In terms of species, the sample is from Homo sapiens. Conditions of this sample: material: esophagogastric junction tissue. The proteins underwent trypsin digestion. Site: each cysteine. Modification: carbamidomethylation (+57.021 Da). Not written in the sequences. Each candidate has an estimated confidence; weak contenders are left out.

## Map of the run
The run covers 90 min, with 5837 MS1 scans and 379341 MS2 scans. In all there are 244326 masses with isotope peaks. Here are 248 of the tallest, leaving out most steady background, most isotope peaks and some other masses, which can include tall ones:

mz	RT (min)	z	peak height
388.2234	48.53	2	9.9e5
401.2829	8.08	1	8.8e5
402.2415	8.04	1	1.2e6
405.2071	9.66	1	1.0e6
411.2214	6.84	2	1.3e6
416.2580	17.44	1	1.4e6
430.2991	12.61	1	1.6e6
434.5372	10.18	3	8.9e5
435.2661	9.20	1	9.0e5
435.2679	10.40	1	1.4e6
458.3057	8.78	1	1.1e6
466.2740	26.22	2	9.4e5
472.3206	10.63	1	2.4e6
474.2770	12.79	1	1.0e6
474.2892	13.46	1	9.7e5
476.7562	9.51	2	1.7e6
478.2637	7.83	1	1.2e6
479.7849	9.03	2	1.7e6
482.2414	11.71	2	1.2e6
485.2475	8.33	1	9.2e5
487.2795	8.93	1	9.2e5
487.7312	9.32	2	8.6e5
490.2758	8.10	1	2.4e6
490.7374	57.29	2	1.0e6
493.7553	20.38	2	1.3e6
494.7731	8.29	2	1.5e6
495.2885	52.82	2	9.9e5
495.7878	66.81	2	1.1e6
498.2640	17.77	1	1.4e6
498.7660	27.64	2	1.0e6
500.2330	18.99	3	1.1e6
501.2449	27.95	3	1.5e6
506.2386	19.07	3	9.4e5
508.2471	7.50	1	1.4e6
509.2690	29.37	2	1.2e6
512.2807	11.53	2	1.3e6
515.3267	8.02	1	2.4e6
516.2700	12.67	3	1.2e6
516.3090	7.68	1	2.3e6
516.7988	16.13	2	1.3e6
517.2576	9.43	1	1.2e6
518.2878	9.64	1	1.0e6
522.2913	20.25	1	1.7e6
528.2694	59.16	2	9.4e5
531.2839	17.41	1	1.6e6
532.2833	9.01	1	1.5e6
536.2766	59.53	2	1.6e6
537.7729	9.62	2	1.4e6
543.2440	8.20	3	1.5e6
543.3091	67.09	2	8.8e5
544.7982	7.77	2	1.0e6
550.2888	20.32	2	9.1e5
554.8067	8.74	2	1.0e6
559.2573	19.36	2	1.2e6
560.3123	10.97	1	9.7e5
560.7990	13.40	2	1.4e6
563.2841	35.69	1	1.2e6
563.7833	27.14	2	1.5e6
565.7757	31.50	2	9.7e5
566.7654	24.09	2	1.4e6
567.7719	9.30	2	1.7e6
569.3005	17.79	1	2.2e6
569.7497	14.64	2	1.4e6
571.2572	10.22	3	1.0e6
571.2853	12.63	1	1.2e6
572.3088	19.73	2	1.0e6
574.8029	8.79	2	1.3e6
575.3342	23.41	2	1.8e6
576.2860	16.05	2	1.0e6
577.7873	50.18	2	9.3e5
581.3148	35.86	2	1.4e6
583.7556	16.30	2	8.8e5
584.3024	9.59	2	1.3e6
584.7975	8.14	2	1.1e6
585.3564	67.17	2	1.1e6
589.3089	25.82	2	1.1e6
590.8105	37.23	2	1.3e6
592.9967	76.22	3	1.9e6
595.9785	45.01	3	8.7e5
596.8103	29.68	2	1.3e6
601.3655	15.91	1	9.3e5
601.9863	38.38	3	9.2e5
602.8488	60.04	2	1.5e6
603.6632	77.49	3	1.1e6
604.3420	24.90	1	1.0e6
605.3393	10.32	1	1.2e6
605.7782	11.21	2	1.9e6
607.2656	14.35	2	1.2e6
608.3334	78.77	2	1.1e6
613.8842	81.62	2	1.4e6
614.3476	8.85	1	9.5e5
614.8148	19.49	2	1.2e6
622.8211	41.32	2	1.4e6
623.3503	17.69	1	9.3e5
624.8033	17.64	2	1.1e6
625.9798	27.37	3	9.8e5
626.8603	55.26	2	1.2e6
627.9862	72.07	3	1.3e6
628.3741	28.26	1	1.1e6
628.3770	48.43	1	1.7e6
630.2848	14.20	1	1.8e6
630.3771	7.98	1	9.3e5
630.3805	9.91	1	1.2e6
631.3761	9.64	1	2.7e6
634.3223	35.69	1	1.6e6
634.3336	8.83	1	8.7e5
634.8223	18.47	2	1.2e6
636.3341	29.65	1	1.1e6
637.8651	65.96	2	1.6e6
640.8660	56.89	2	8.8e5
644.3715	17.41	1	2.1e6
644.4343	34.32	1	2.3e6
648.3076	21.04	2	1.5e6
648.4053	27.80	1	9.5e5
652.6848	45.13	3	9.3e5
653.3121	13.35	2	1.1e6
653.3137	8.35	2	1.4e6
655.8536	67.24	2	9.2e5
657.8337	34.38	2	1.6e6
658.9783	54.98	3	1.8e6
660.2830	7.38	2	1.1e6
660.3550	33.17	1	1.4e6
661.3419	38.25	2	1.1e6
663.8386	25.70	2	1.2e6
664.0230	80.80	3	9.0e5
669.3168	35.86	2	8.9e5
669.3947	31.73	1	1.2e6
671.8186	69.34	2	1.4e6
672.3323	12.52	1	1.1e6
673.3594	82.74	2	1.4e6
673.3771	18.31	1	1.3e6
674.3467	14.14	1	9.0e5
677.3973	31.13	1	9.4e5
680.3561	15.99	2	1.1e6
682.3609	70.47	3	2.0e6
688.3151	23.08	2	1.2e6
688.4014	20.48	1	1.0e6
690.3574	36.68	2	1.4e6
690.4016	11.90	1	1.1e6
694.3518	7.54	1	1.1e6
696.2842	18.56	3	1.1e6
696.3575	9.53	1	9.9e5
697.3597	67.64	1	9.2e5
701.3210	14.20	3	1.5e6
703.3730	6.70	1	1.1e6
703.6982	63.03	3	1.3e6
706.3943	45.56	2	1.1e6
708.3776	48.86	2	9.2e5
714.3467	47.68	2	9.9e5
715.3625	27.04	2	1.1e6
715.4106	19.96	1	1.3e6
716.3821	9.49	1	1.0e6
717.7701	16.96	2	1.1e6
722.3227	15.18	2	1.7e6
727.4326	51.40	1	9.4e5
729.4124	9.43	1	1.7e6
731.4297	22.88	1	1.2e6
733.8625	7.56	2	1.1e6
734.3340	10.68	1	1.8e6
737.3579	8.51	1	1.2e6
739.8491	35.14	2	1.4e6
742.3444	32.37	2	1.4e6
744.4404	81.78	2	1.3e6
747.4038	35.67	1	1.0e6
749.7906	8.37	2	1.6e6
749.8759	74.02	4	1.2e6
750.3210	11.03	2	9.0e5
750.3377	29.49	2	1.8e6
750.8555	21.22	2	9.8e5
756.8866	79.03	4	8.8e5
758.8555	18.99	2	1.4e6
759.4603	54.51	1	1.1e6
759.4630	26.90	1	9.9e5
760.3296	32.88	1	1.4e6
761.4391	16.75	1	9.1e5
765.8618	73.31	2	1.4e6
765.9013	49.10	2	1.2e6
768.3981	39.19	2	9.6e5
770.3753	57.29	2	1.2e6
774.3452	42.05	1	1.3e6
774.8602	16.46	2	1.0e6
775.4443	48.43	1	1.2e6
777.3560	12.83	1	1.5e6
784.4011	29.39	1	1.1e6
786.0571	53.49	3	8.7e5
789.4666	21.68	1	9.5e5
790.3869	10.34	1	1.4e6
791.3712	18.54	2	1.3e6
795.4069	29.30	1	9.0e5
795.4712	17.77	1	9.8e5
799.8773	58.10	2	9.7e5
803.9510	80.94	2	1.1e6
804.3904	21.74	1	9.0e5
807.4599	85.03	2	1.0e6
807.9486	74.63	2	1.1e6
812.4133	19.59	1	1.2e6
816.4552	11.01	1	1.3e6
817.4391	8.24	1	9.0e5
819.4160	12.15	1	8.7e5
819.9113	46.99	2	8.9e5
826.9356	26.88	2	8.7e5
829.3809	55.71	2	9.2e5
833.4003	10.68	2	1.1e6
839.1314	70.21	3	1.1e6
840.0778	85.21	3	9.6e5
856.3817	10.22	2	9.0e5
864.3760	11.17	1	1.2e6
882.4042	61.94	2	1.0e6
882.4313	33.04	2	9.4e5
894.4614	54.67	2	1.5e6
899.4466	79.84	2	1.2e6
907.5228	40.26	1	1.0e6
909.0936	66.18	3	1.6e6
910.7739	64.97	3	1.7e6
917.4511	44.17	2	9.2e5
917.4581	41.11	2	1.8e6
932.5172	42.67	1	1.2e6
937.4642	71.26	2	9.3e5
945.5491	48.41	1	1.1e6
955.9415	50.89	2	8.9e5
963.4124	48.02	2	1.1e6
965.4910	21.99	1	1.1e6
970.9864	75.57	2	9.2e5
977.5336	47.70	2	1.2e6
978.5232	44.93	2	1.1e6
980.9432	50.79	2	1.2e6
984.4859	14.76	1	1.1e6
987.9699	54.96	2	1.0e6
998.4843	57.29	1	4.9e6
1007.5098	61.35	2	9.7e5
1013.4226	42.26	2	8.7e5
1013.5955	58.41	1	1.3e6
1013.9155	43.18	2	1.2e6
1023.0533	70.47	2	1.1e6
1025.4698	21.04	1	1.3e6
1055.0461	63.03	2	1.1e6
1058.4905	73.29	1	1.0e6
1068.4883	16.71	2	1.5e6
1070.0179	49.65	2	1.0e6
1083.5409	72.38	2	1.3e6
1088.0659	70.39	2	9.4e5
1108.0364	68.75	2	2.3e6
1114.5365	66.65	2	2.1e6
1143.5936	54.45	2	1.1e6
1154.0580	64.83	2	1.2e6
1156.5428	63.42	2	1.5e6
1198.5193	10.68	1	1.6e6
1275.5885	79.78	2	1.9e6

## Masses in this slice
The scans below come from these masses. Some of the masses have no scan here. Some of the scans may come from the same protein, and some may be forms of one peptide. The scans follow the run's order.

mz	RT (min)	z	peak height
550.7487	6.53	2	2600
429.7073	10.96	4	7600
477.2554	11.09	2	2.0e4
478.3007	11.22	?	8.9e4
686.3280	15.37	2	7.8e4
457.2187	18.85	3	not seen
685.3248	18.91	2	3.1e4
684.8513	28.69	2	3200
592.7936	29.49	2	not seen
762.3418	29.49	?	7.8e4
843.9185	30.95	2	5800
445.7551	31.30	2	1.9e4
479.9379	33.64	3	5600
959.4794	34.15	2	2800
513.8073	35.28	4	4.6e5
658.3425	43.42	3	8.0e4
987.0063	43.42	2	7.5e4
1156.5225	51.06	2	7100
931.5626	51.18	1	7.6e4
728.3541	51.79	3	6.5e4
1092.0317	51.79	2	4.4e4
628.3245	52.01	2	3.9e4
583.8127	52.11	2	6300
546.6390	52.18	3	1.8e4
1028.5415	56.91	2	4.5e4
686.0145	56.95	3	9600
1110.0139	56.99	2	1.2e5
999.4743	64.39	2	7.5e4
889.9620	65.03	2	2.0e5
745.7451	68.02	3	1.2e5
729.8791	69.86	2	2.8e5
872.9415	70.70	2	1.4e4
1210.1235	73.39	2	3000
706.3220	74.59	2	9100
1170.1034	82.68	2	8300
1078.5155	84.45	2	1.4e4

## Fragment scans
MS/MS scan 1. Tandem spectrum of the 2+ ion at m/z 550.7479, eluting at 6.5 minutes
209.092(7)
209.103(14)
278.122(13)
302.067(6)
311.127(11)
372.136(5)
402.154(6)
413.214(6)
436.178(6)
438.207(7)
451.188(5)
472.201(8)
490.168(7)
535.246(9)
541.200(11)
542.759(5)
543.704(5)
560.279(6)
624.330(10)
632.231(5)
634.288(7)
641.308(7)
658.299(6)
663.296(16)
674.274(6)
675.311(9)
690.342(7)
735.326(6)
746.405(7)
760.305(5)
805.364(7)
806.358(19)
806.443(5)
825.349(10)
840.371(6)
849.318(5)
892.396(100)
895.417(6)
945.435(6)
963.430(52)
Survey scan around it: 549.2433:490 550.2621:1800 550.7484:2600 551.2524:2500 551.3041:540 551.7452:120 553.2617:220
Ion assignments: 663.30 is y5, 805.36 is y7 +AA, 892.40 is y8 +S, 963.43 is y9 +A, 209.10 is b2 +HA, 438.21 is b5 +SAA, 825.35 is b8 +EEE, 945.44 is y9-H2O, 278.12 is b3-H2O
Likeliest peptide: HASAAEEETR [high]
From: cGMP-specific 3',5'-cyclic phosphodiesterase (PDE5A, O76074)

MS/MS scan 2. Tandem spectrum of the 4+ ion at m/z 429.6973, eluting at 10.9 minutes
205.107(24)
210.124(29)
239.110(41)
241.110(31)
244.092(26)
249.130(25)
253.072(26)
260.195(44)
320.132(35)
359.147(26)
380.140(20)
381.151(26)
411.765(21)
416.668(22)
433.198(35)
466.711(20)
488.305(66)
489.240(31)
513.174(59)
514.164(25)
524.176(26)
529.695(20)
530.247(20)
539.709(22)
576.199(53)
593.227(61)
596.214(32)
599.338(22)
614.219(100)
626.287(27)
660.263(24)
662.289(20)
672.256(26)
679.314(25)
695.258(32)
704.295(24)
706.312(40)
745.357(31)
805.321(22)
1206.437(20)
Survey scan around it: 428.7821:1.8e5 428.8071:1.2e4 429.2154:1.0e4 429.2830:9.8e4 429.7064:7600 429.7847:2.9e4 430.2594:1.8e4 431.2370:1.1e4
Ion assignments: 260.20 is y2 +LK, 488.31 is y4 +DI, 513.17 is b4, 614.22 is b5 +T, 672.26 is b11(2+), 599.34 is y5-NH3, 380.14 is b3-H2O, 596.21 is b5-H2O, 241.11 is a2, 381.15 is int. DHQ, 593.23 is int. PDHQD, 706.31 is int. PDHQDI
Likeliest peptide: HMEDTHPDHQDILK [fairly high]
From: Rho guanine nucleotide exchange factor 6 (ARHGEF6, Q15052)

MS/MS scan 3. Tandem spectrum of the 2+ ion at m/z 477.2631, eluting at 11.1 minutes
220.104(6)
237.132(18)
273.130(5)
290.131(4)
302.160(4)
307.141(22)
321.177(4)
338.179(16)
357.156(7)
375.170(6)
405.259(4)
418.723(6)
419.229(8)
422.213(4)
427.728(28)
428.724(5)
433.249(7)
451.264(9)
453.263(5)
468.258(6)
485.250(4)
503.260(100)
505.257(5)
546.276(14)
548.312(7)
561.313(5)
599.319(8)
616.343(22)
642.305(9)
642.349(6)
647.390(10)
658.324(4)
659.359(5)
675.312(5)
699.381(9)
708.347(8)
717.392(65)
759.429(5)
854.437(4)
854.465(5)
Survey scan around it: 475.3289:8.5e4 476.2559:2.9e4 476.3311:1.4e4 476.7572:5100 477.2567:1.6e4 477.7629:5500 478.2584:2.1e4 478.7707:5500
Ion assignments: 307.14 is y2 +CK, 503.26 is y4 +PV, 616.34 is y5 +I, 717.39 is y6 +T, 427.73 is y7(2+) +H, 237.13 is b2 +VH, 338.18 is b3 +T, 451.26 is b4 +I, 548.31 is b5 +P, 485.25 is y4-H2O, 599.32 is y5-NH3, 699.38 is y6-H2O, 418.72 is y7-H2O(2+), 433.25 is b4-H2O, 468.26 is parent-H2O(2+), 357.16 is int. PVC
Likeliest peptide: VHTIPVCK [high]
From: cGMP-specific 3',5'-cyclic phosphodiesterase (PDE5A, O76074)

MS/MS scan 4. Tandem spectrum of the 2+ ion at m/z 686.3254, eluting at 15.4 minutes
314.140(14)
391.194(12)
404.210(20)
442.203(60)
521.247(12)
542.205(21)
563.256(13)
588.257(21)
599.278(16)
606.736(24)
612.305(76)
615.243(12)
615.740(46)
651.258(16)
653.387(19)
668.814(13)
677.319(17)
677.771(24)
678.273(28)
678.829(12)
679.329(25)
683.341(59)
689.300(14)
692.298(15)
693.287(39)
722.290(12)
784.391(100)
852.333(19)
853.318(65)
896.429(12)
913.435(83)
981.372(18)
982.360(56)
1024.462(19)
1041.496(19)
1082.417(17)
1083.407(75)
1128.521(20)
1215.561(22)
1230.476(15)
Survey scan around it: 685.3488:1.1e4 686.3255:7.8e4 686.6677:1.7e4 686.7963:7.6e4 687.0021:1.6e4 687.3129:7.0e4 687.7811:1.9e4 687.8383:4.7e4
Ion assignments: 314.14 is y3 +SAH, 442.20 is y5 +GA, 612.31 is y7 +GI, 683.34 is y8 +A, 784.39 is y9 +T, 913.44 is y10 +E, 1041.50 is y11 +Q, 521.25 is y11(2+), 1128.52 is y12 +S, 1215.56 is y13 +S, 588.26 is b6, 689.30 is b7 +T, 1024.46 is y11-NH3, 599.28 is y13-H2O(2+), 677.32 is parent-H2O(2+)
Likeliest peptide: GVSSQETAGIGASAH [high]
From: Nicotinamide phosphoribosyltransferase (NAMPT, P43490)

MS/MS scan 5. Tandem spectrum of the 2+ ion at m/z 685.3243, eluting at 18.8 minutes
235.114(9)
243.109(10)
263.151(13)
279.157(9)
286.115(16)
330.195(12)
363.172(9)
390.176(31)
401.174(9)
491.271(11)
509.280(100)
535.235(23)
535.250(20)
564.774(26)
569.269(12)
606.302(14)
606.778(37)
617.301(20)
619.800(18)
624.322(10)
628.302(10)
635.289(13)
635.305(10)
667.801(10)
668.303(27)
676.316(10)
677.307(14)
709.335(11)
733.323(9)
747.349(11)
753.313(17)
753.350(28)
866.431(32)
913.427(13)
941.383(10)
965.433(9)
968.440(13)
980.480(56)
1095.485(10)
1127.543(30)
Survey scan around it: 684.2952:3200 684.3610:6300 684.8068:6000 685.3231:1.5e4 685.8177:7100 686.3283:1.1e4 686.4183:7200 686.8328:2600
Ion assignments: 509.28 is y4, 753.35 is y6 +ED, 866.43 is y7 +L, 980.48 is y8 +N, 1127.54 is y9 +F, 628.30 is y10(2+) +Q, 243.11 is b2 +NQ, 390.18 is b3 +F, 617.30 is b5 +NL, 1095.49 is b9, 491.27 is y4-H2O, 606.30 is y5-H2O, 619.80 is y10-NH3(2+), 941.38 is b8-NH3, 676.32 is parent-H2O(2+)
Likeliest peptide: NQFNLEDPHQK [high]
From: cGMP-specific 3',5'-cyclic phosphodiesterase (PDE5A, O76074)

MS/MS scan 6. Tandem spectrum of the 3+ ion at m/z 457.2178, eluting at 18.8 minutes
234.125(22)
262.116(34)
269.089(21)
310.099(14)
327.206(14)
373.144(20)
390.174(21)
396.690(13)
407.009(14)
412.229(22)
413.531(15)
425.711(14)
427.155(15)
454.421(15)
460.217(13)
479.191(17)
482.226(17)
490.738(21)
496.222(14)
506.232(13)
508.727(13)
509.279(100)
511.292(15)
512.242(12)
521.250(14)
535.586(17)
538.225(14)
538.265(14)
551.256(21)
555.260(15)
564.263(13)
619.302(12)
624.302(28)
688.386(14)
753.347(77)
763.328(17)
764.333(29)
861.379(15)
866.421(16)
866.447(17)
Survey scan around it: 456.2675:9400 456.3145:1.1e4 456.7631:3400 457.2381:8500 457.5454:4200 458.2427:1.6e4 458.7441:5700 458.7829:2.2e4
The same neutral mass as scan 5, at another charge and at about the same time. Shared peaks include scan 5's b3, y4, y6 and y7.
Ion assignments: 412.23 is y3 +HQK, 509.28 is y4 +P, 624.30 is y5 +D, 753.35 is y6 +E, 866.45 is y7 +L, 490.74 is y8(2+) +N, 564.26 is y9(2+) +F, 390.17 is b3 +NQF, 861.38 is b7, 482.23 is y8-NH3(2+), 555.26 is y9-H2O(2+), 619.30 is y10-H2O(2+), 373.14 is b3-NH3, 262.12 is int. FN
Likeliest peptide: NQFNLEDPHQK [high]
From: cGMP-specific 3',5'-cyclic phosphodiesterase (PDE5A, O76074)

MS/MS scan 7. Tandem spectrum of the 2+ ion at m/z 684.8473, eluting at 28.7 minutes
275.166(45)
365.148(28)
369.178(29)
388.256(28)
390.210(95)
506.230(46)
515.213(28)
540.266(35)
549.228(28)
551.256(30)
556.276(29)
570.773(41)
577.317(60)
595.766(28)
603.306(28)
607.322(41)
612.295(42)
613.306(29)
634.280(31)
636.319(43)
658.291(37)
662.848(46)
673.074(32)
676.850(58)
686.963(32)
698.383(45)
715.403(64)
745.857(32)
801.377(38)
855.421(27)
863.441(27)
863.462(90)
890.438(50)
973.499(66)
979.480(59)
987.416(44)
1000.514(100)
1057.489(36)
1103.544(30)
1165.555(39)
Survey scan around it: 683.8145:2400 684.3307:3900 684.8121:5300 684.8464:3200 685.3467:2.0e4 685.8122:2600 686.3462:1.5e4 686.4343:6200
Ion assignments: 390.21 is y3 +WGK, 863.46 is y8, 1000.51 is y9 +H, 636.32 is y12(2+) +AAE, 369.18 is b4, 506.23 is b5 +H, 979.48 is b10, 1165.56 is b11 +W, 556.28 is y10-H2O(2+), 890.44 is b9-H2O
Likeliest peptide: PAAEHSTITAWGK [medium]
From: Nicotinamide phosphoribosyltransferase (NAMPT, P43490), if the peptide is right

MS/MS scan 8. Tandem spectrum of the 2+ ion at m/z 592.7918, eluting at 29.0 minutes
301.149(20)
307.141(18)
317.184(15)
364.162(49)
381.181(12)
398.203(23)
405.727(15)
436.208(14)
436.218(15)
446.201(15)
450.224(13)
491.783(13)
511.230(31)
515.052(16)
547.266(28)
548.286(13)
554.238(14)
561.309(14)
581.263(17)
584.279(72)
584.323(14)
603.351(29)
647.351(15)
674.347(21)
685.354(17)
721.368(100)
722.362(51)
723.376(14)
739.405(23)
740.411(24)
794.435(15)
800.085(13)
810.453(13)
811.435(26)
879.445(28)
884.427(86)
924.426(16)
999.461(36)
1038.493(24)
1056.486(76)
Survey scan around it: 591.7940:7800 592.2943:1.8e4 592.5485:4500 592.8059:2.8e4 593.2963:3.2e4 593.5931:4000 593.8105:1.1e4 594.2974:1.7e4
Ion assignments: 307.14 is y2 +CK, 364.16 is y3 +G, 511.23 is y4 +F, 721.37 is y6 +PL, 884.43 is y7 +Y, 999.46 is y8 +D, 1056.49 is y9 +G, 301.15 is b3 +KGD, 674.35 is b6 +YPL, 446.20 is b4-H2O, 584.28 is parent-NH3(2+)
Likeliest peptide: KGDYPLFGCK [high]
From: mRNA cap guanine-N(7) methyltransferase (RNMT, O43148)

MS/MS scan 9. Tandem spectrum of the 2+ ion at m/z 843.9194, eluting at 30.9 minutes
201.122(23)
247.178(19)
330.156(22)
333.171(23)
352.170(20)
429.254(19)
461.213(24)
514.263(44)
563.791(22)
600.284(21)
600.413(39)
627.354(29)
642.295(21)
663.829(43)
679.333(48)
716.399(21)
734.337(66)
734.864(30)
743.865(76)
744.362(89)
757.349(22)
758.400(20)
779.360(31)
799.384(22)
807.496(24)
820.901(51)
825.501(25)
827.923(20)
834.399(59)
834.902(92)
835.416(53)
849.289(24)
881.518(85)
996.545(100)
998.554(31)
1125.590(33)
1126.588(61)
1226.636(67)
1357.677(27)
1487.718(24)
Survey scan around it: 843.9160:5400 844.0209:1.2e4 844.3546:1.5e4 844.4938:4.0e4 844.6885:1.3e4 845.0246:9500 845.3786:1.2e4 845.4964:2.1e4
Ion assignments: 600.41 is y5, 881.52 is y8 +GSH, 996.55 is y9 +N[Deamidated], 1125.59 is y10 +E, 1226.64 is y11 +T, 1357.68 is y12 +M, 679.33 is y12(2+), 743.87 is y13(2+) +E, 201.12 is b2 +TV, 461.21 is b4 +EM, 734.86 is y13-H2O(2+), 835.42 is parent-NH3(2+), 744.36 is y13(2+) M+1
Likeliest peptide: TVEMTEN[Deamidated]GSHQLIVK [high]
From: Rho guanine nucleotide exchange factor 6 (ARHGEF6, Q15052)

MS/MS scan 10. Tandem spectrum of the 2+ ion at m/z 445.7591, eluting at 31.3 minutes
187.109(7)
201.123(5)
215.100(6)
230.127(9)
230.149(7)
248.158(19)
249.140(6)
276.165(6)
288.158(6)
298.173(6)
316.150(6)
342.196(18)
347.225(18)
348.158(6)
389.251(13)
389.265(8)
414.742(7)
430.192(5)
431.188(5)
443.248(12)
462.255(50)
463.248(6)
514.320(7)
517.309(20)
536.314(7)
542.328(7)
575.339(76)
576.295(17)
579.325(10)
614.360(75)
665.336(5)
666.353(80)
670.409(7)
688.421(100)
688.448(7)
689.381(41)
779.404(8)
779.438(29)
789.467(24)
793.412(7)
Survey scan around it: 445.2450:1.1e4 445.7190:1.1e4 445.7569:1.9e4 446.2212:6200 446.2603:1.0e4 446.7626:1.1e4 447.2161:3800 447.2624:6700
Ion assignments: no ion series assigned
Likeliest peptide: not identified

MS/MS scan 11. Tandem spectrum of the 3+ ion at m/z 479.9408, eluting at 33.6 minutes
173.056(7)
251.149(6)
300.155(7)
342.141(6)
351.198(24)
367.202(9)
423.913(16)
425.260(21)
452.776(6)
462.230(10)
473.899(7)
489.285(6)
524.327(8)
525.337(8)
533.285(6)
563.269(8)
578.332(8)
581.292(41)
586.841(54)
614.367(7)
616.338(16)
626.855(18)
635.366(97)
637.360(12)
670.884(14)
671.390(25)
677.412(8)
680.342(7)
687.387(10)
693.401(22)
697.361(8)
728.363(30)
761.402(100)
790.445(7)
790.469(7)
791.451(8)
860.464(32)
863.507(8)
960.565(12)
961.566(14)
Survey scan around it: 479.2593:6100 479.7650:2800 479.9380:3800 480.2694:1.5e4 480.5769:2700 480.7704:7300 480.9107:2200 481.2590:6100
Ion assignments: 367.20 is y3 +GYK, 586.84 is y11(2+), 635.37 is y12(2+) +P, 423.91 is y12(3+), 670.88 is y13(2+) +A, 578.33 is y11-NH3(2+), 626.86 is y12-NH3(2+), 614.37 is b6-H2O, 637.36 is b13-H2O(2+)
Likeliest peptide: PAPPLRPSAALGYK [medium]
From: Rho guanine nucleotide exchange factor 6 (ARHGEF6, Q15052), if the peptide is right

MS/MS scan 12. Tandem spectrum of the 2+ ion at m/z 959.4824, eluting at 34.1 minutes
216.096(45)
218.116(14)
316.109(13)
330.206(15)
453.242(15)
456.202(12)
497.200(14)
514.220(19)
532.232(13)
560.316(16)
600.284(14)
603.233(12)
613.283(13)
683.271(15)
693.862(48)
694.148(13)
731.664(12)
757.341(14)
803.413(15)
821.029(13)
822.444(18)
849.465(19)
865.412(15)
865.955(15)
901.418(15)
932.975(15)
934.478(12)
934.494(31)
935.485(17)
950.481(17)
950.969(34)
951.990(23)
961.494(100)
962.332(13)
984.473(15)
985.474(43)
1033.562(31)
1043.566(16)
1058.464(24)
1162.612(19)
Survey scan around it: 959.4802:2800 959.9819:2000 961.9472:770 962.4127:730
Ion assignments: 560.32 is y5, 934.49 is y9, 1033.56 is y10 +V, 693.86 is y14(2+), 532.23 is b5, 757.34 is b7 +PQ, 984.47 is b10 +GAV, 514.22 is b5-H2O, 950.48 is parent-H2O(2+), 950.97 is parent-NH3(2+), 453.24 is int. PQGAV
Likeliest peptide: TSQTNPQGAVSSTVSGLQR [medium]
From: Rho guanine nucleotide exchange factor 6 (ARHGEF6, Q15052), if the peptide is right

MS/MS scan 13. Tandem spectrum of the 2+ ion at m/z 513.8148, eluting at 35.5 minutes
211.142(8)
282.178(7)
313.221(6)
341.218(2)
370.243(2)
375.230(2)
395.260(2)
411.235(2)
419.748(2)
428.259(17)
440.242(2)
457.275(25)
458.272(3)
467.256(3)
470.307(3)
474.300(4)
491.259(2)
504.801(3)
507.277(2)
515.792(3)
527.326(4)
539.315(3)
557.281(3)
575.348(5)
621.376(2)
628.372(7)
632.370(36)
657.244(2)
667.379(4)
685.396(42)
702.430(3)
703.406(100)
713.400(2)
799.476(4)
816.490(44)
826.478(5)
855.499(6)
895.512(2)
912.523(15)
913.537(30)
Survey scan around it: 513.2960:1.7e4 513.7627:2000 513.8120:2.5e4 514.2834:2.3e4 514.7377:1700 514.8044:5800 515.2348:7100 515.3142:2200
Ion assignments: 375.23 is y3 +VTR, 474.30 is y4 +V, 575.35 is y5 +T, 632.37 is y6 +G, 703.41 is y7 +A, 816.49 is y8 +I, 913.54 is y9 +P, 457.28 is y9(2+), 211.14 is b2 +IP, 395.26 is b4 +IA, 685.40 is y7-H2O, 282.18 is int. PIA, 539.32 is int. PIAGTV
Likeliest peptide: IPIAGTVVTR [high]
From: Rho guanine nucleotide exchange factor 6 (ARHGEF6, Q15052)

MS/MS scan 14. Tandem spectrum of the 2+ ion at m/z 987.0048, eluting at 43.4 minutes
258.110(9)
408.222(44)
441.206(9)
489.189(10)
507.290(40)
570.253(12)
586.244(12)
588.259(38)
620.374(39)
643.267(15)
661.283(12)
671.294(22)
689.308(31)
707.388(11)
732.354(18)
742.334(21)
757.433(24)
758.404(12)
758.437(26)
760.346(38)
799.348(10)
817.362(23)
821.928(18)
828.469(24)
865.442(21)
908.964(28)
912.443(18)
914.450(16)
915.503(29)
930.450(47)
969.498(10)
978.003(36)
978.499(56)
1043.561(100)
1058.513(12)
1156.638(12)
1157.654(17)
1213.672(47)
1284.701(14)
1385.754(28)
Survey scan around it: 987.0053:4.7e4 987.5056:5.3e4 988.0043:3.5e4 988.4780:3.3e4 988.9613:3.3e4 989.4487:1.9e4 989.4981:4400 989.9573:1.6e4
Against scan 4, this peptide measures about 601.36 Da heavier. The peaks in common include that scan's b6 and b7. Moved by the same mass: that scan's y3 to 915.50 (y8 here), y5 to 1043.56 (y10 here), y7 to 1213.67 (y12 here), y8 to 1284.70 (y13 here), y9 to 1385.75 (y14 here).
Ion assignments: 408.22 is y3 +NFK, 507.29 is y4 +V, 620.37 is y5 +L, 757.43 is y6 +H, 828.47 is y7 +A, 915.50 is y8 +S, 1043.56 is y10 +GA, 1156.64 is y11 +I, 1213.67 is y12 +G, 1284.70 is y13 +A, 1385.75 is y14 +T, 821.93 is y16(2+) +QE, 865.44 is y17(2+) +S, 908.96 is y18(2+) +S, 588.26 is b6, 689.31 is b7 +T, 760.35 is b8 +A, 817.36 is b9 +G, 930.45 is b10 +I, 1058.51 is b12 +GA, 441.21 is b5-H2O, 570.25 is b6-H2O, 671.29 is b7-H2O, 742.33 is b8-H2O, 799.35 is b9-H2O, 912.44 is b10-H2O, 732.35 is a8, 978.00 is parent-H2O(2+), 978.50 is parent-NH3(2+), 258.11 is int. QE
Likeliest peptide: GVSSQETAGIGASAHLVNFK [high]
From: Nicotinamide phosphoribosyltransferase (NAMPT, P43490)

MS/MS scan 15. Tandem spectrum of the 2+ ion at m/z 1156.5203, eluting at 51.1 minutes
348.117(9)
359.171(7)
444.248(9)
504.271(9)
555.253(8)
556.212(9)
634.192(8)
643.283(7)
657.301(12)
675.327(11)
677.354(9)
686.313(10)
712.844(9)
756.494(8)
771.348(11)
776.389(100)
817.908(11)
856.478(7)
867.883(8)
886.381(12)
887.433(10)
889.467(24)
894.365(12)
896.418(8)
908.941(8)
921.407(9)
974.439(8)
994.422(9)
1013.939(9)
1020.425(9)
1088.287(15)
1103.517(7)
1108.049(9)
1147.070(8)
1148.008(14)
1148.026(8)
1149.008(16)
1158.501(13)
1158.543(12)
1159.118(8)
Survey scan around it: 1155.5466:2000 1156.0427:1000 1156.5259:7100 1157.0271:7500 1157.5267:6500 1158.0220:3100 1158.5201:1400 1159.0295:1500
Ion assignments: 504.27 is y4, 675.33 is y6 +GN, 776.39 is y7 +T, 889.47 is y8 +I, 921.41 is y16(2+), 657.30 is b6, 771.35 is b7 +N, 886.38 is b8 +D, 1148.01 is parent-NH3(2+)
Likeliest peptide: LDEIEGNDCTFEITGNTVER [fairly high]
From: Rho guanine nucleotide exchange factor 6 (ARHGEF6, Q15052)

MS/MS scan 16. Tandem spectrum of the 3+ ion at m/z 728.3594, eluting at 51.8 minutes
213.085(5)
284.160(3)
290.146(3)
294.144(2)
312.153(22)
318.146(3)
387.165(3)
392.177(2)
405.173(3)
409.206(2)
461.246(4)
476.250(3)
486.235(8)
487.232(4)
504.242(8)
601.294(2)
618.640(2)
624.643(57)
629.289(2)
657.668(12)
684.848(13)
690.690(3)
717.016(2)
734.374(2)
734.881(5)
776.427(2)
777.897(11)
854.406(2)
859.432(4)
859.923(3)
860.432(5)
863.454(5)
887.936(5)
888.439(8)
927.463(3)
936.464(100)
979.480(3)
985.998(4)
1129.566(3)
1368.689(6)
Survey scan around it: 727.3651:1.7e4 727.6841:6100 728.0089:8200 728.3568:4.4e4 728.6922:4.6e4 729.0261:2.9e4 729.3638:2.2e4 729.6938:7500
Ion assignments: 461.25 is y4, 776.43 is y7 +TIT, 863.45 is y8 +S, 1129.57 is y10 +EH, 1368.69 is y13 +PAA, 684.85 is y13(2+), 734.37 is y14(2+) +V, 777.90 is y15(2+) +S, 859.43 is y16(2+) +Y, 887.94 is y17(2+) +G, 936.46 is y18(2+) +P, 624.64 is y18(3+), 986.00 is y19(2+) +V, 657.67 is y19(3+), 213.09 is b2 +DP, 312.15 is b3 +V, 409.21 is b4 +P, 629.29 is b6 +GY, 927.46 is y18-H2O(2+), 294.14 is b3-H2O, 888.44 is b18-H2O(2+), 284.16 is a3, 601.29 is a6, 318.15 is int. PGY, 405.17 is int. PGYS, 504.24 is int. PGYSV
Likeliest peptide: DPVPGYSVPAAEHSTITAWGK [high]
From: Nicotinamide phosphoribosyltransferase (NAMPT, P43490)

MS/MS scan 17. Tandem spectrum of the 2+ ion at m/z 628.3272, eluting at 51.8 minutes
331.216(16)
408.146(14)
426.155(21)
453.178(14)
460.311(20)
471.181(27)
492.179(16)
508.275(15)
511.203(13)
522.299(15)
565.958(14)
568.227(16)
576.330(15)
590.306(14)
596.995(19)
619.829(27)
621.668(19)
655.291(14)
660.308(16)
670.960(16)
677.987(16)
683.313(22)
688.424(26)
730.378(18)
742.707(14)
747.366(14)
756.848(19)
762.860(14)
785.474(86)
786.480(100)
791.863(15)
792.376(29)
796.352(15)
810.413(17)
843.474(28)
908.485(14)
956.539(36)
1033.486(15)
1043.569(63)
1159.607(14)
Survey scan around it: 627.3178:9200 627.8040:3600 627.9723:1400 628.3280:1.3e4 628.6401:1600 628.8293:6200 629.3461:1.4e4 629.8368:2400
Ion assignments: 460.31 is y4, 688.42 is y6 +LD, 785.47 is y7 +P, 956.54 is y9 +GN, 1043.57 is y10 +S, 522.30 is y10(2+), 471.18 is b5, 568.23 is b6 +P, 796.35 is b8 +LD, 453.18 is b5-H2O
Likeliest peptide: PDSGNPLDTVLK [medium]
From: Nicotinamide phosphoribosyltransferase (NAMPT, P43490), if the peptide is right

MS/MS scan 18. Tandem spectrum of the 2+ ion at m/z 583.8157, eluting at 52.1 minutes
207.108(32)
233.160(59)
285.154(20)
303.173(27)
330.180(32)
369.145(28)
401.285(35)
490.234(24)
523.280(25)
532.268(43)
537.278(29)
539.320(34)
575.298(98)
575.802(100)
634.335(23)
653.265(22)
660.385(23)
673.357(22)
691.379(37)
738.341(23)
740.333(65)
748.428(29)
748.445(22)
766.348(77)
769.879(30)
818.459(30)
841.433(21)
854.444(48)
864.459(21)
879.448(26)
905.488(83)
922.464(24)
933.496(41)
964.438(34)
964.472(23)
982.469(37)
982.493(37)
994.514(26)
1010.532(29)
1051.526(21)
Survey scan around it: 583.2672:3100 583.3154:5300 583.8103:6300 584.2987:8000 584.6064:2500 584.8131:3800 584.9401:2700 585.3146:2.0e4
Ion assignments: 401.29 is y3 +LIR, 1010.53 is y8, 490.23 is b4, 766.35 is b6 +FE, 879.45 is b7 +L, 575.30 is parent-NH3(2+), 575.80 is parent-NH3(2+) M+1
Likeliest peptide: RGEFFELIR [fairly high]
From: cGMP-specific 3',5'-cyclic phosphodiesterase (PDE5A, O76074)

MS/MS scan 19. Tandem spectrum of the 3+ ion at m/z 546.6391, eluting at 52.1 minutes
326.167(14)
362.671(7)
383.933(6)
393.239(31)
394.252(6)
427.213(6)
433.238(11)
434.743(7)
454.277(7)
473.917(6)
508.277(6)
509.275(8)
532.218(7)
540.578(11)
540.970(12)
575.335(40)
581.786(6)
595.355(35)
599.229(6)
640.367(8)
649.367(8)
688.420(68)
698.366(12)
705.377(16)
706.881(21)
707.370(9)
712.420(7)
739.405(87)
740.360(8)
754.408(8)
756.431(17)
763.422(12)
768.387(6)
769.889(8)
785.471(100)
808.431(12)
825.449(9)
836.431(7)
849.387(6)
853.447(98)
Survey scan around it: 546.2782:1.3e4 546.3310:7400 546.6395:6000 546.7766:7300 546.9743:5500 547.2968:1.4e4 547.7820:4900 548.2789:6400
Ion assignments: 575.34 is y5, 688.42 is y6 +L, 785.47 is y7 +P, 393.24 is y7(2+), 595.36 is b5, 739.41 is b7 +SG, 853.45 is b8 +N, 754.41 is y14-NH3(2+), 825.45 is a8, 540.97 is parent-NH3(3+), 326.17 is int. PLD, 427.21 is int. PLDT
Likeliest peptide: IIRPDSGNPLDTVLK [fairly high]
From: Nicotinamide phosphoribosyltransferase (NAMPT, P43490)

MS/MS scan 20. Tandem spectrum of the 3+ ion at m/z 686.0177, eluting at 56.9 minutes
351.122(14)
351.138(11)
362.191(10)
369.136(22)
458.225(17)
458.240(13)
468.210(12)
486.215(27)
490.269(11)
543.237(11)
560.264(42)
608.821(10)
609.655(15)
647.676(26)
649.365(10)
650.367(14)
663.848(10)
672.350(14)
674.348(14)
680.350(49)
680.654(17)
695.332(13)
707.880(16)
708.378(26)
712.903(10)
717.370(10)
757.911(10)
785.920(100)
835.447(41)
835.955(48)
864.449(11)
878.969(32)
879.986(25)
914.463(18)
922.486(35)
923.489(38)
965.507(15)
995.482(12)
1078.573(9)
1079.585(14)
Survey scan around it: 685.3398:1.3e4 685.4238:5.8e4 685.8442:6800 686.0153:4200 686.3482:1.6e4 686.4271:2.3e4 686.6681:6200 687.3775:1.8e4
Ion assignments: 649.37 is y5, 864.45 is y7 +NT, 965.51 is y8 +T, 1078.57 is y9 +L, 672.35 is y11(2+) +QH, 707.88 is y12(2+) +A, 785.92 is y14(2+) +GV, 835.45 is y15(2+) +V, 878.97 is y16(2+) +S, 922.49 is y17(2+) +S, 647.68 is y18(3+) +P, 486.22 is b5, 543.24 is b6 +G, 663.85 is y11-NH3(2+), 369.14 is b4-H2O, 468.21 is b5-H2O, 695.33 is b8-H2O, 458.23 is a5, 680.35 is parent-NH3(3+), 708.38 is y12(2+) M+1, 835.96 is y15(2+) M+1
Likeliest peptide: DPSSVGVAQHLTNTVFIDR [high]
From: Isoform 2 of Splicing regulatory glutamine/lysine-rich protein 1 (SREK1, Q8WXA9-2)

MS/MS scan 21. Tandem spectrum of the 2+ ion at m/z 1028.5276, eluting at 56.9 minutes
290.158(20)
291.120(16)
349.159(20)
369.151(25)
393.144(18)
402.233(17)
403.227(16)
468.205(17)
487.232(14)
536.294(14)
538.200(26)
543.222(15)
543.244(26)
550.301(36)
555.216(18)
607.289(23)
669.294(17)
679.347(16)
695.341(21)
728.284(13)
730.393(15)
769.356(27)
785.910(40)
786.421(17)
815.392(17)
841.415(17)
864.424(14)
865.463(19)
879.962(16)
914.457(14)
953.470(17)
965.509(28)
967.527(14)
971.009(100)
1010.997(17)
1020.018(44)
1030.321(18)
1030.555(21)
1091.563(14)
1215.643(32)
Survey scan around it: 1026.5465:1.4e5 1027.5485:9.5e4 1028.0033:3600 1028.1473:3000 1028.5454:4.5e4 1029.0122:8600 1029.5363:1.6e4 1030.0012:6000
Same neutral mass as scan 20, at another charge and at about the same time. Shared peaks include that scan's b6, y8 and y14(2+).
Ion assignments: 403.23 is y3 +IDR, 550.30 is y4 +F, 965.51 is y8, 1215.64 is y10 +HL, 785.91 is y14(2+), 971.01 is y18(2+), 543.24 is b6, 841.42 is b9 +VAQ, 1091.56 is b11 +HL, 468.21 is b5-H2O, 695.34 is b8-H2O, 1020.02 is parent-NH3(2+)
Likeliest peptide: DPSSVGVAQHLTNTVFIDR [fairly high]
From: Isoform 2 of Splicing regulatory glutamine/lysine-rich protein 1 (SREK1, Q8WXA9-2)

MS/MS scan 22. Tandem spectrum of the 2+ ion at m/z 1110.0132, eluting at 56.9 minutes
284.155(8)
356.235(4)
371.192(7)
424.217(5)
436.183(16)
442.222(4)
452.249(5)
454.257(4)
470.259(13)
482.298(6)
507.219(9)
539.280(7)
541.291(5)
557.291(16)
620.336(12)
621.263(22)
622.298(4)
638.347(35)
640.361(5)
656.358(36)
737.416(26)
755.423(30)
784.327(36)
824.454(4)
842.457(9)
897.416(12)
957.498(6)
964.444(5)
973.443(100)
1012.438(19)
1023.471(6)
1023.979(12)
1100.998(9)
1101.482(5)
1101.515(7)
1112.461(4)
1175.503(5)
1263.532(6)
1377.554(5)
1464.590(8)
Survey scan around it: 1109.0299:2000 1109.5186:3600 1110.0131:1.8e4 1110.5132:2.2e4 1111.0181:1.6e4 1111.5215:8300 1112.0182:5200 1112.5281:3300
Ion assignments: 436.18 is y3 +CEK, 507.22 is y4 +A, 621.26 is y5 +N, 784.33 is y6 +Y, 897.42 is y7 +I, 1012.44 is y8 +D, 1175.50 is y9 +Y, 1377.55 is y11 +DS, 1464.59 is y12 +S, 973.44 is y17(2+), 371.19 is b4, 470.26 is b5 +V, 557.29 is b6 +S, 656.36 is b7 +V, 755.42 is b8 +V, 842.46 is b9 +S, 957.50 is b10 +D, 964.44 is y17-H2O(2+), 452.25 is b5-H2O, 539.28 is b6-H2O, 638.35 is b7-H2O, 737.42 is b8-H2O, 824.45 is b9-H2O, 1101.00 is parent-H2O(2+), 482.30 is int. PVSVV
Likeliest peptide: SSVPVSVVSDSYDIYNACEK [high]
From: Nicotinamide phosphoribosyltransferase (NAMPT, P43490)

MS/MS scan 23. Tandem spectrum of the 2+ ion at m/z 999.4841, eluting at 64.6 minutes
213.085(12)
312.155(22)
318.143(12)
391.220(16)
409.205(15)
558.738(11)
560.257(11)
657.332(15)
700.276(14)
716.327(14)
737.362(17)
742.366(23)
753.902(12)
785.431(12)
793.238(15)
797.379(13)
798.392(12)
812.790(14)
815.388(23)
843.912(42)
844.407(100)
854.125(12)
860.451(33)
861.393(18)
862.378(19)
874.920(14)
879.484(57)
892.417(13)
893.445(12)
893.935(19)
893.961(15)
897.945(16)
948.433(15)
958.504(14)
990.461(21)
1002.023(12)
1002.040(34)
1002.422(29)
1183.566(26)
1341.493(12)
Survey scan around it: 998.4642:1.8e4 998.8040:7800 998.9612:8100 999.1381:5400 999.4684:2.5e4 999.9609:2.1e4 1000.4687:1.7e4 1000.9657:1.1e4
Compared with scan 16, this peptide measures about 185.10 Da lighter. The peaks in common include that scan's b2, b3 and b4. Shifted by that mass, divided by the ion's charge: that scan's y18(2+) to 843.91 (y16(2+) here), y19(2+) to 893.45 (y17(2+) here).
Ion assignments: 843.91 is y16(2+), 893.45 is y17(2+) +V, 213.09 is b2 +DP, 312.16 is b3 +V, 409.21 is b4 +P, 716.33 is b7 +GYS, 815.39 is b8 +V, 1183.57 is b12, 797.38 is b8-H2O, 990.46 is parent-H2O(2+), 318.14 is int. PGY
Likeliest peptide: DPVPGYSVPAAEHSTITAW [medium]
From: Nicotinamide phosphoribosyltransferase (NAMPT, P43490), if the peptide is right

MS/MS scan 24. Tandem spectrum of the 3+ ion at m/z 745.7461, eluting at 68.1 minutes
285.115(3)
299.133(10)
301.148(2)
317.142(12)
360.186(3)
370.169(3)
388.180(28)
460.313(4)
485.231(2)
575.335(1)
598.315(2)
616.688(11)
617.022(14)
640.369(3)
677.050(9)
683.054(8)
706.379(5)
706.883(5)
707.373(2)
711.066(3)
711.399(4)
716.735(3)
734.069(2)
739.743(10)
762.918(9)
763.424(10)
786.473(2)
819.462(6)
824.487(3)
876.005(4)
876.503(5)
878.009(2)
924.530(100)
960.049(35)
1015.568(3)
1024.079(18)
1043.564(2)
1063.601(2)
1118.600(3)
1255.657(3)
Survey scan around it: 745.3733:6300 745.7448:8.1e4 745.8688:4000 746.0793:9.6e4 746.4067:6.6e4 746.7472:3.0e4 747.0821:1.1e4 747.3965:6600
Ion assignments: 460.31 is y4, 575.34 is y5 +D, 1043.56 is y10, 1255.66 is y12 +PD, 706.38 is y13(2+) +R, 762.92 is y14(2+) +I, 819.46 is y15(2+) +I, 876.01 is y16(2+) +L, 924.53 is y17(2+) +P, 960.05 is y18(2+) +A, 640.37 is y18(3+), 1024.08 is y19(2+) +Q, 683.05 is y19(3+), 716.74 is y20(3+) +T, 317.14 is b3 +STQ, 388.18 is b4 +A, 485.23 is b5 +P, 598.32 is b6 +L, 711.40 is b7 +I, 824.49 is b8 +I, 1015.57 is y19-NH3(2+), 299.13 is b3-H2O, 370.17 is b4-H2O, 360.19 is a4, 739.74 is parent-H2O(3+), 301.15 is int. TQA, 706.88 is y13(2+) M+1, 763.42 is y14(2+) M+1, 876.50 is y16(2+) M+1
Likeliest peptide: STQAPLIIRPDSGNPLDTVLK [high]
From: Nicotinamide phosphoribosyltransferase (NAMPT, P43490)

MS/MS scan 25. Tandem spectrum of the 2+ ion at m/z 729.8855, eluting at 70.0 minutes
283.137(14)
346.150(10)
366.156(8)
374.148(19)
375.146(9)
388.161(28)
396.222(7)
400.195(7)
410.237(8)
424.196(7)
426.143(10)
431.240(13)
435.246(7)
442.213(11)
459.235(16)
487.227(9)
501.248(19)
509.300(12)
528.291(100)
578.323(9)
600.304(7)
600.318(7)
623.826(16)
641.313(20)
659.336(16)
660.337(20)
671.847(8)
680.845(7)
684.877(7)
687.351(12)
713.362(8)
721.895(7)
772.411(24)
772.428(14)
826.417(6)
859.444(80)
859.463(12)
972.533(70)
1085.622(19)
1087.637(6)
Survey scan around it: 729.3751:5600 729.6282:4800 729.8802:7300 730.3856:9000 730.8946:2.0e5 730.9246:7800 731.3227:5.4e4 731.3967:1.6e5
Ion assignments: 431.24 is y3 +HFK, 528.29 is y4 +P, 659.34 is y5 +M, 772.41 is y6 +L, 859.44 is y7 +S, 972.53 is y8 +L, 1085.62 is y9 +L, 374.15 is b4, 487.23 is b5 +L, 600.32 is b6 +L, 687.35 is b7 +S, 671.85 is y12-NH3(2+), 459.24 is a5
Likeliest peptide: VGGCLLSLMPHFK [high]
From: Rho guanine nucleotide exchange factor 6 (ARHGEF6, Q15052)

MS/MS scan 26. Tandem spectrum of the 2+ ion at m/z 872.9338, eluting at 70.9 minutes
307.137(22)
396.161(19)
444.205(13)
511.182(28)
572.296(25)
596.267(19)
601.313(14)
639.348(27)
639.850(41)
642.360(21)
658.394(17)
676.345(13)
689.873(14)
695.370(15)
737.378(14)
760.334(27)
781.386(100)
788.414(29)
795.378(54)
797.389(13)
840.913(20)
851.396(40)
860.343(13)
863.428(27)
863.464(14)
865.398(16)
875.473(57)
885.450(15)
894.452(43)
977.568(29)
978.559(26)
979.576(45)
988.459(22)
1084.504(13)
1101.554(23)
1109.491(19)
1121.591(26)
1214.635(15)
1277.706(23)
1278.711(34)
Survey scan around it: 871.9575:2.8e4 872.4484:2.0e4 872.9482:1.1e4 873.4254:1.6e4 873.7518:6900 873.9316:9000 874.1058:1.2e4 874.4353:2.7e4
Ion assignments: 795.38 is y6, 894.45 is y7 +V, 1121.59 is y9 +NL, 396.16 is b3 +M[Oxidation]FT, 511.18 is b4 +D, 851.40 is b7 +LNL
Likeliest peptide: M[Oxidation]FTDLNLVQNFQMK [fairly high]
From: cGMP-specific 3',5'-cyclic phosphodiesterase (PDE5A, O76074)

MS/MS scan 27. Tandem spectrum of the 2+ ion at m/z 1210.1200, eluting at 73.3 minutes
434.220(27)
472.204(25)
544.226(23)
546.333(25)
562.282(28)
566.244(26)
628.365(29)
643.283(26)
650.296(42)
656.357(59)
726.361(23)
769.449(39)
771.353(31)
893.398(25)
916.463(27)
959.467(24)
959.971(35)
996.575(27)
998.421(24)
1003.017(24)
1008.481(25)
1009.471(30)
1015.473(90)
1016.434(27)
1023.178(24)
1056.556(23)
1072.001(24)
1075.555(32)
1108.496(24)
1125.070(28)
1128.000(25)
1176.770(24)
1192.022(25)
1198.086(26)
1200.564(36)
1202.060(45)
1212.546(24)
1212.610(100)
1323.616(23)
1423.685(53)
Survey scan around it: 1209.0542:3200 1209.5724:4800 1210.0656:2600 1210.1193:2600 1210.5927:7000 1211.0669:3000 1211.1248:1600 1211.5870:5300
Ion assignments: 434.22 is y3 +QMR, 650.30 is y5 +SE, 1008.48 is y9, 1423.69 is y13, 1125.07 is y21(2+), 656.36 is b7, 769.45 is b8 +I, 996.58 is b10 +QV, 628.37 is a7
Likeliest peptide: GLTPTSVIQVTNLSSAVTSEQMR [medium]
From: Isoform 2 of Splicing regulatory glutamine/lysine-rich protein 1 (SREK1, Q8WXA9-2), if the peptide is right

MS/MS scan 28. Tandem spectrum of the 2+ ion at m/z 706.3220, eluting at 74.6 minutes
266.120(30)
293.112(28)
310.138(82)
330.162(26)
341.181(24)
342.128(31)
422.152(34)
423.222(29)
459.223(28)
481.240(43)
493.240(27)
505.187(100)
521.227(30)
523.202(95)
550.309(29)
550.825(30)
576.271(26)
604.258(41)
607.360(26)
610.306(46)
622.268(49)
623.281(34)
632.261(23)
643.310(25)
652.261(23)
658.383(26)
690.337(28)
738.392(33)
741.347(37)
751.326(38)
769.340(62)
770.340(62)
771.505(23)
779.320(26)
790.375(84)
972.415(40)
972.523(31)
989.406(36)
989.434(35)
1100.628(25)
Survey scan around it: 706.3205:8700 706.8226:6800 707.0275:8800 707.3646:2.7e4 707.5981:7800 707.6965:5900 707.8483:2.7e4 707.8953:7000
Ion assignments: 310.14 is y2 +QY, 423.22 is y3 +L, 643.31 is y5 +YG, 790.38 is y6 +F, 293.11 is b2 +YE, 422.15 is b3 +E, 523.20 is b4 +T, 622.27 is b5 +V, 769.34 is b6 +F, 989.43 is b8 +YG, 505.19 is b4-H2O, 604.26 is b5-H2O, 751.33 is b6-H2O, 741.35 is a6, 481.24 is int. FYGL, 770.34 is b6 M+1
Likeliest peptide: YEETVFYGLQY [high]
From: Nicotinamide phosphoribosyltransferase (NAMPT, P43490)

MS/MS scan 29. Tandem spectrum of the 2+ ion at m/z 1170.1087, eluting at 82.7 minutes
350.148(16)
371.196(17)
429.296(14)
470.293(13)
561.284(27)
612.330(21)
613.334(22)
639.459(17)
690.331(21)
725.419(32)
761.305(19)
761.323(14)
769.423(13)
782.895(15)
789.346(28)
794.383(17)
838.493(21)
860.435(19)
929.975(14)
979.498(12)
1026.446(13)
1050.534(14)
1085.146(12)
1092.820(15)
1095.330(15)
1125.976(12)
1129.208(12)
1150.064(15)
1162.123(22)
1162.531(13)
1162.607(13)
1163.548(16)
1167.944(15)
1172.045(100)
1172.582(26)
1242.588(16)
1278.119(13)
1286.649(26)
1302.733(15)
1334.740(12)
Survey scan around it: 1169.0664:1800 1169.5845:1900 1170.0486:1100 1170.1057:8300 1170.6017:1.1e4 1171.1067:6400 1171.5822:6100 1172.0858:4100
Ion assignments: 561.28 is y5, 690.33 is y6 +E, 371.20 is b3 +QLE, 612.33 is b5 +LQ, 725.42 is b6 +I, 838.49 is b7 +L
Likeliest peptide: QLELQILSEPIQAWEGEDIK [fairly high]
From: Rho guanine nucleotide exchange factor 6 (ARHGEF6, Q15052)

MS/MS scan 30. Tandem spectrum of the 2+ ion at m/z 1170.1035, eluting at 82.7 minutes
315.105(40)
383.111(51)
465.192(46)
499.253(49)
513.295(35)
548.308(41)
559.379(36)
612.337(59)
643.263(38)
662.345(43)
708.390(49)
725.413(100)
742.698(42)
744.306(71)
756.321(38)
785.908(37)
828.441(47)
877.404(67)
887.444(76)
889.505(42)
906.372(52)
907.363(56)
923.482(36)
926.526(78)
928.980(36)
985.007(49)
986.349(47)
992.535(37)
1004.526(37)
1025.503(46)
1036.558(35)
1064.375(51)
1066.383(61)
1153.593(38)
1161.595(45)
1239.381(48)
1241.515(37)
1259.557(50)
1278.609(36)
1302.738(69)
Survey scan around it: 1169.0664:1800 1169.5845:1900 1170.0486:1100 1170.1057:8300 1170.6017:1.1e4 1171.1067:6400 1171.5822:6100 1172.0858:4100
Ion assignments: 985.01 is y17(2+), 612.34 is b5, 725.41 is b6 +I, 708.39 is b6-NH3, 1036.56 is b9-H2O, 1161.60 is parent-NH3(2+)
Likeliest peptide: QLELQILSEPIQAWEGEDIK [low]
From: Rho guanine nucleotide exchange factor 6 (ARHGEF6, Q15052), if the peptide is right

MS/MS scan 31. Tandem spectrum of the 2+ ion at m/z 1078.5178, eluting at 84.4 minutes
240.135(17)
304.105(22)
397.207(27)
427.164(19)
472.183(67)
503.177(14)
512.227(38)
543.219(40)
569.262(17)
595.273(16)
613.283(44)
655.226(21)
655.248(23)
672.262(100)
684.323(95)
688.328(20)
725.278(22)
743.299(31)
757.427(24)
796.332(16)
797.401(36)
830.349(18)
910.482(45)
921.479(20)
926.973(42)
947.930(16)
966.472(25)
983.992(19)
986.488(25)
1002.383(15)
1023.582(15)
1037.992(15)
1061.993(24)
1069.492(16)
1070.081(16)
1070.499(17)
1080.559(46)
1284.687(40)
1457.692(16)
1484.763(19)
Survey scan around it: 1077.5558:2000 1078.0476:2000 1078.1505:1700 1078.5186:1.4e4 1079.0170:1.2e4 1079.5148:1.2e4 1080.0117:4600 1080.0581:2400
Ion assignments: 397.21 is y3 +SYK, 512.23 is y4 +D, 613.28 is y5 +T, 684.32 is y6 +A, 797.40 is y7 +L, 910.48 is y8 +L, 1023.58 is y9 +I, 1284.69 is y11 +FN, 1484.76 is y13 +AE, 926.97 is y17(2+), 983.99 is y18(2+) +N, 472.18 is b4, 543.22 is b5 +A, 672.26 is b6 +E, 743.30 is b7 +A, 595.27 is y5-H2O, 655.25 is b6-NH3, 725.28 is b7-H2O, 1002.38 is b9-NH3, 1069.49 is parent-H2O(2+), 240.14 is int. PAA
Likeliest peptide: [Acetyl]-M[Oxidation]NPAAEAEFNILLATDSYK [high]
From: Nicotinamide phosphoribosyltransferase (NAMPT, P43490)

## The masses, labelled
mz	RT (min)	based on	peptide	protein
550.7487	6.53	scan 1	HASAAEEETR	PDE5A
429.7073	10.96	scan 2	HMEDTHPDHQDILK	ARHGEF6
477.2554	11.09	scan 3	VHTIPVCK	PDE5A
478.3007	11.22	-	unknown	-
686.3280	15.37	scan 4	GVSSQETAGIGASAH	NAMPT
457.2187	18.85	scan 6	NQFNLEDPHQK	PDE5A
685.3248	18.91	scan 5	NQFNLEDPHQK	PDE5A
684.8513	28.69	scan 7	PAAEHSTITAWGK (uncertain)	NAMPT, if the peptide is right
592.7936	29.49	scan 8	KGDYPLFGCK	RNMT
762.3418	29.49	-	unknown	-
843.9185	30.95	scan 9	TVEMTEN[Deamidated]GSHQLIVK	ARHGEF6
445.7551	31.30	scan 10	unknown	-
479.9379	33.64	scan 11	PAPPLRPSAALGYK (uncertain)	ARHGEF6, if the peptide is right
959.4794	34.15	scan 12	TSQTNPQGAVSSTVSGLQR (uncertain)	ARHGEF6, if the peptide is right
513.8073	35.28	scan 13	IPIAGTVVTR	ARHGEF6
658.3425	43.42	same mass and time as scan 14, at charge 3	GVSSQETAGIGASAHLVNFK	NAMPT
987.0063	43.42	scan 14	GVSSQETAGIGASAHLVNFK	NAMPT
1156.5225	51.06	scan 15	LDEIEGNDCTFEITGNTVER	ARHGEF6
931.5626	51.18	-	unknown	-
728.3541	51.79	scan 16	DPVPGYSVPAAEHSTITAWGK	NAMPT
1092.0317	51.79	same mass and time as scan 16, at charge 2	DPVPGYSVPAAEHSTITAWGK	NAMPT
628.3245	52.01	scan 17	PDSGNPLDTVLK (uncertain)	NAMPT, if the peptide is right
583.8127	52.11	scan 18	RGEFFELIR	PDE5A
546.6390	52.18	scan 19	IIRPDSGNPLDTVLK	NAMPT
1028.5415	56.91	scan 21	DPSSVGVAQHLTNTVFIDR	SREK1
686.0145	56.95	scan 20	DPSSVGVAQHLTNTVFIDR	SREK1
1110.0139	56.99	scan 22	SSVPVSVVSDSYDIYNACEK	NAMPT
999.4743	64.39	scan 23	DPVPGYSVPAAEHSTITAW (uncertain)	NAMPT, if the peptide is right
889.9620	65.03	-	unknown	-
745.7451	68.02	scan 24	STQAPLIIRPDSGNPLDTVLK	NAMPT
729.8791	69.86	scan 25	VGGCLLSLMPHFK	ARHGEF6
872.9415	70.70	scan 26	M[Oxidation]FTDLNLVQNFQMK	PDE5A
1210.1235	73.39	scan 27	GLTPTSVIQVTNLSSAVTSEQMR (uncertain)	SREK1, if the peptide is right
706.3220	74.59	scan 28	YEETVFYGLQY	NAMPT
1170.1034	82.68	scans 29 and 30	QLELQILSEPIQAWEGEDIK	ARHGEF6
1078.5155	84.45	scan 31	[Acetyl]-M[Oxidation]NPAAEAEFNILLATDSYK	NAMPT

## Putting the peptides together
- Scans 1, 3, 5, 6, 18 and 26: 5 peptides of cGMP-specific 3',5'-cyclic phosphodiesterase (PDE5A, O76074). These scans cover residues 62-69, 529-538, 578-591, 732-740 and 742-752 of its 875 residues.
- Scans 2, 9, 13, 15, 25 and 29: 6 peptides of Rho guanine nucleotide exchange factor 6 (ARHGEF6, Q15052). These scans cover residues 152-166, 316-328, 393-406, 426-445 and 496-525 of its 776 residues. Scans 11, 12 and 30 may belong here too.
- Scans 4, 14, 16, 19, 22, 24, 28 and 31: 8 peptides of Nicotinamide phosphoribosyltransferase (NAMPT, P43490). These scans cover residues 1-19, 54-64, 197-216, 235-255, 270-289 and 303-323 of its 491 residues. Scans 7, 17 and 23 may belong here too.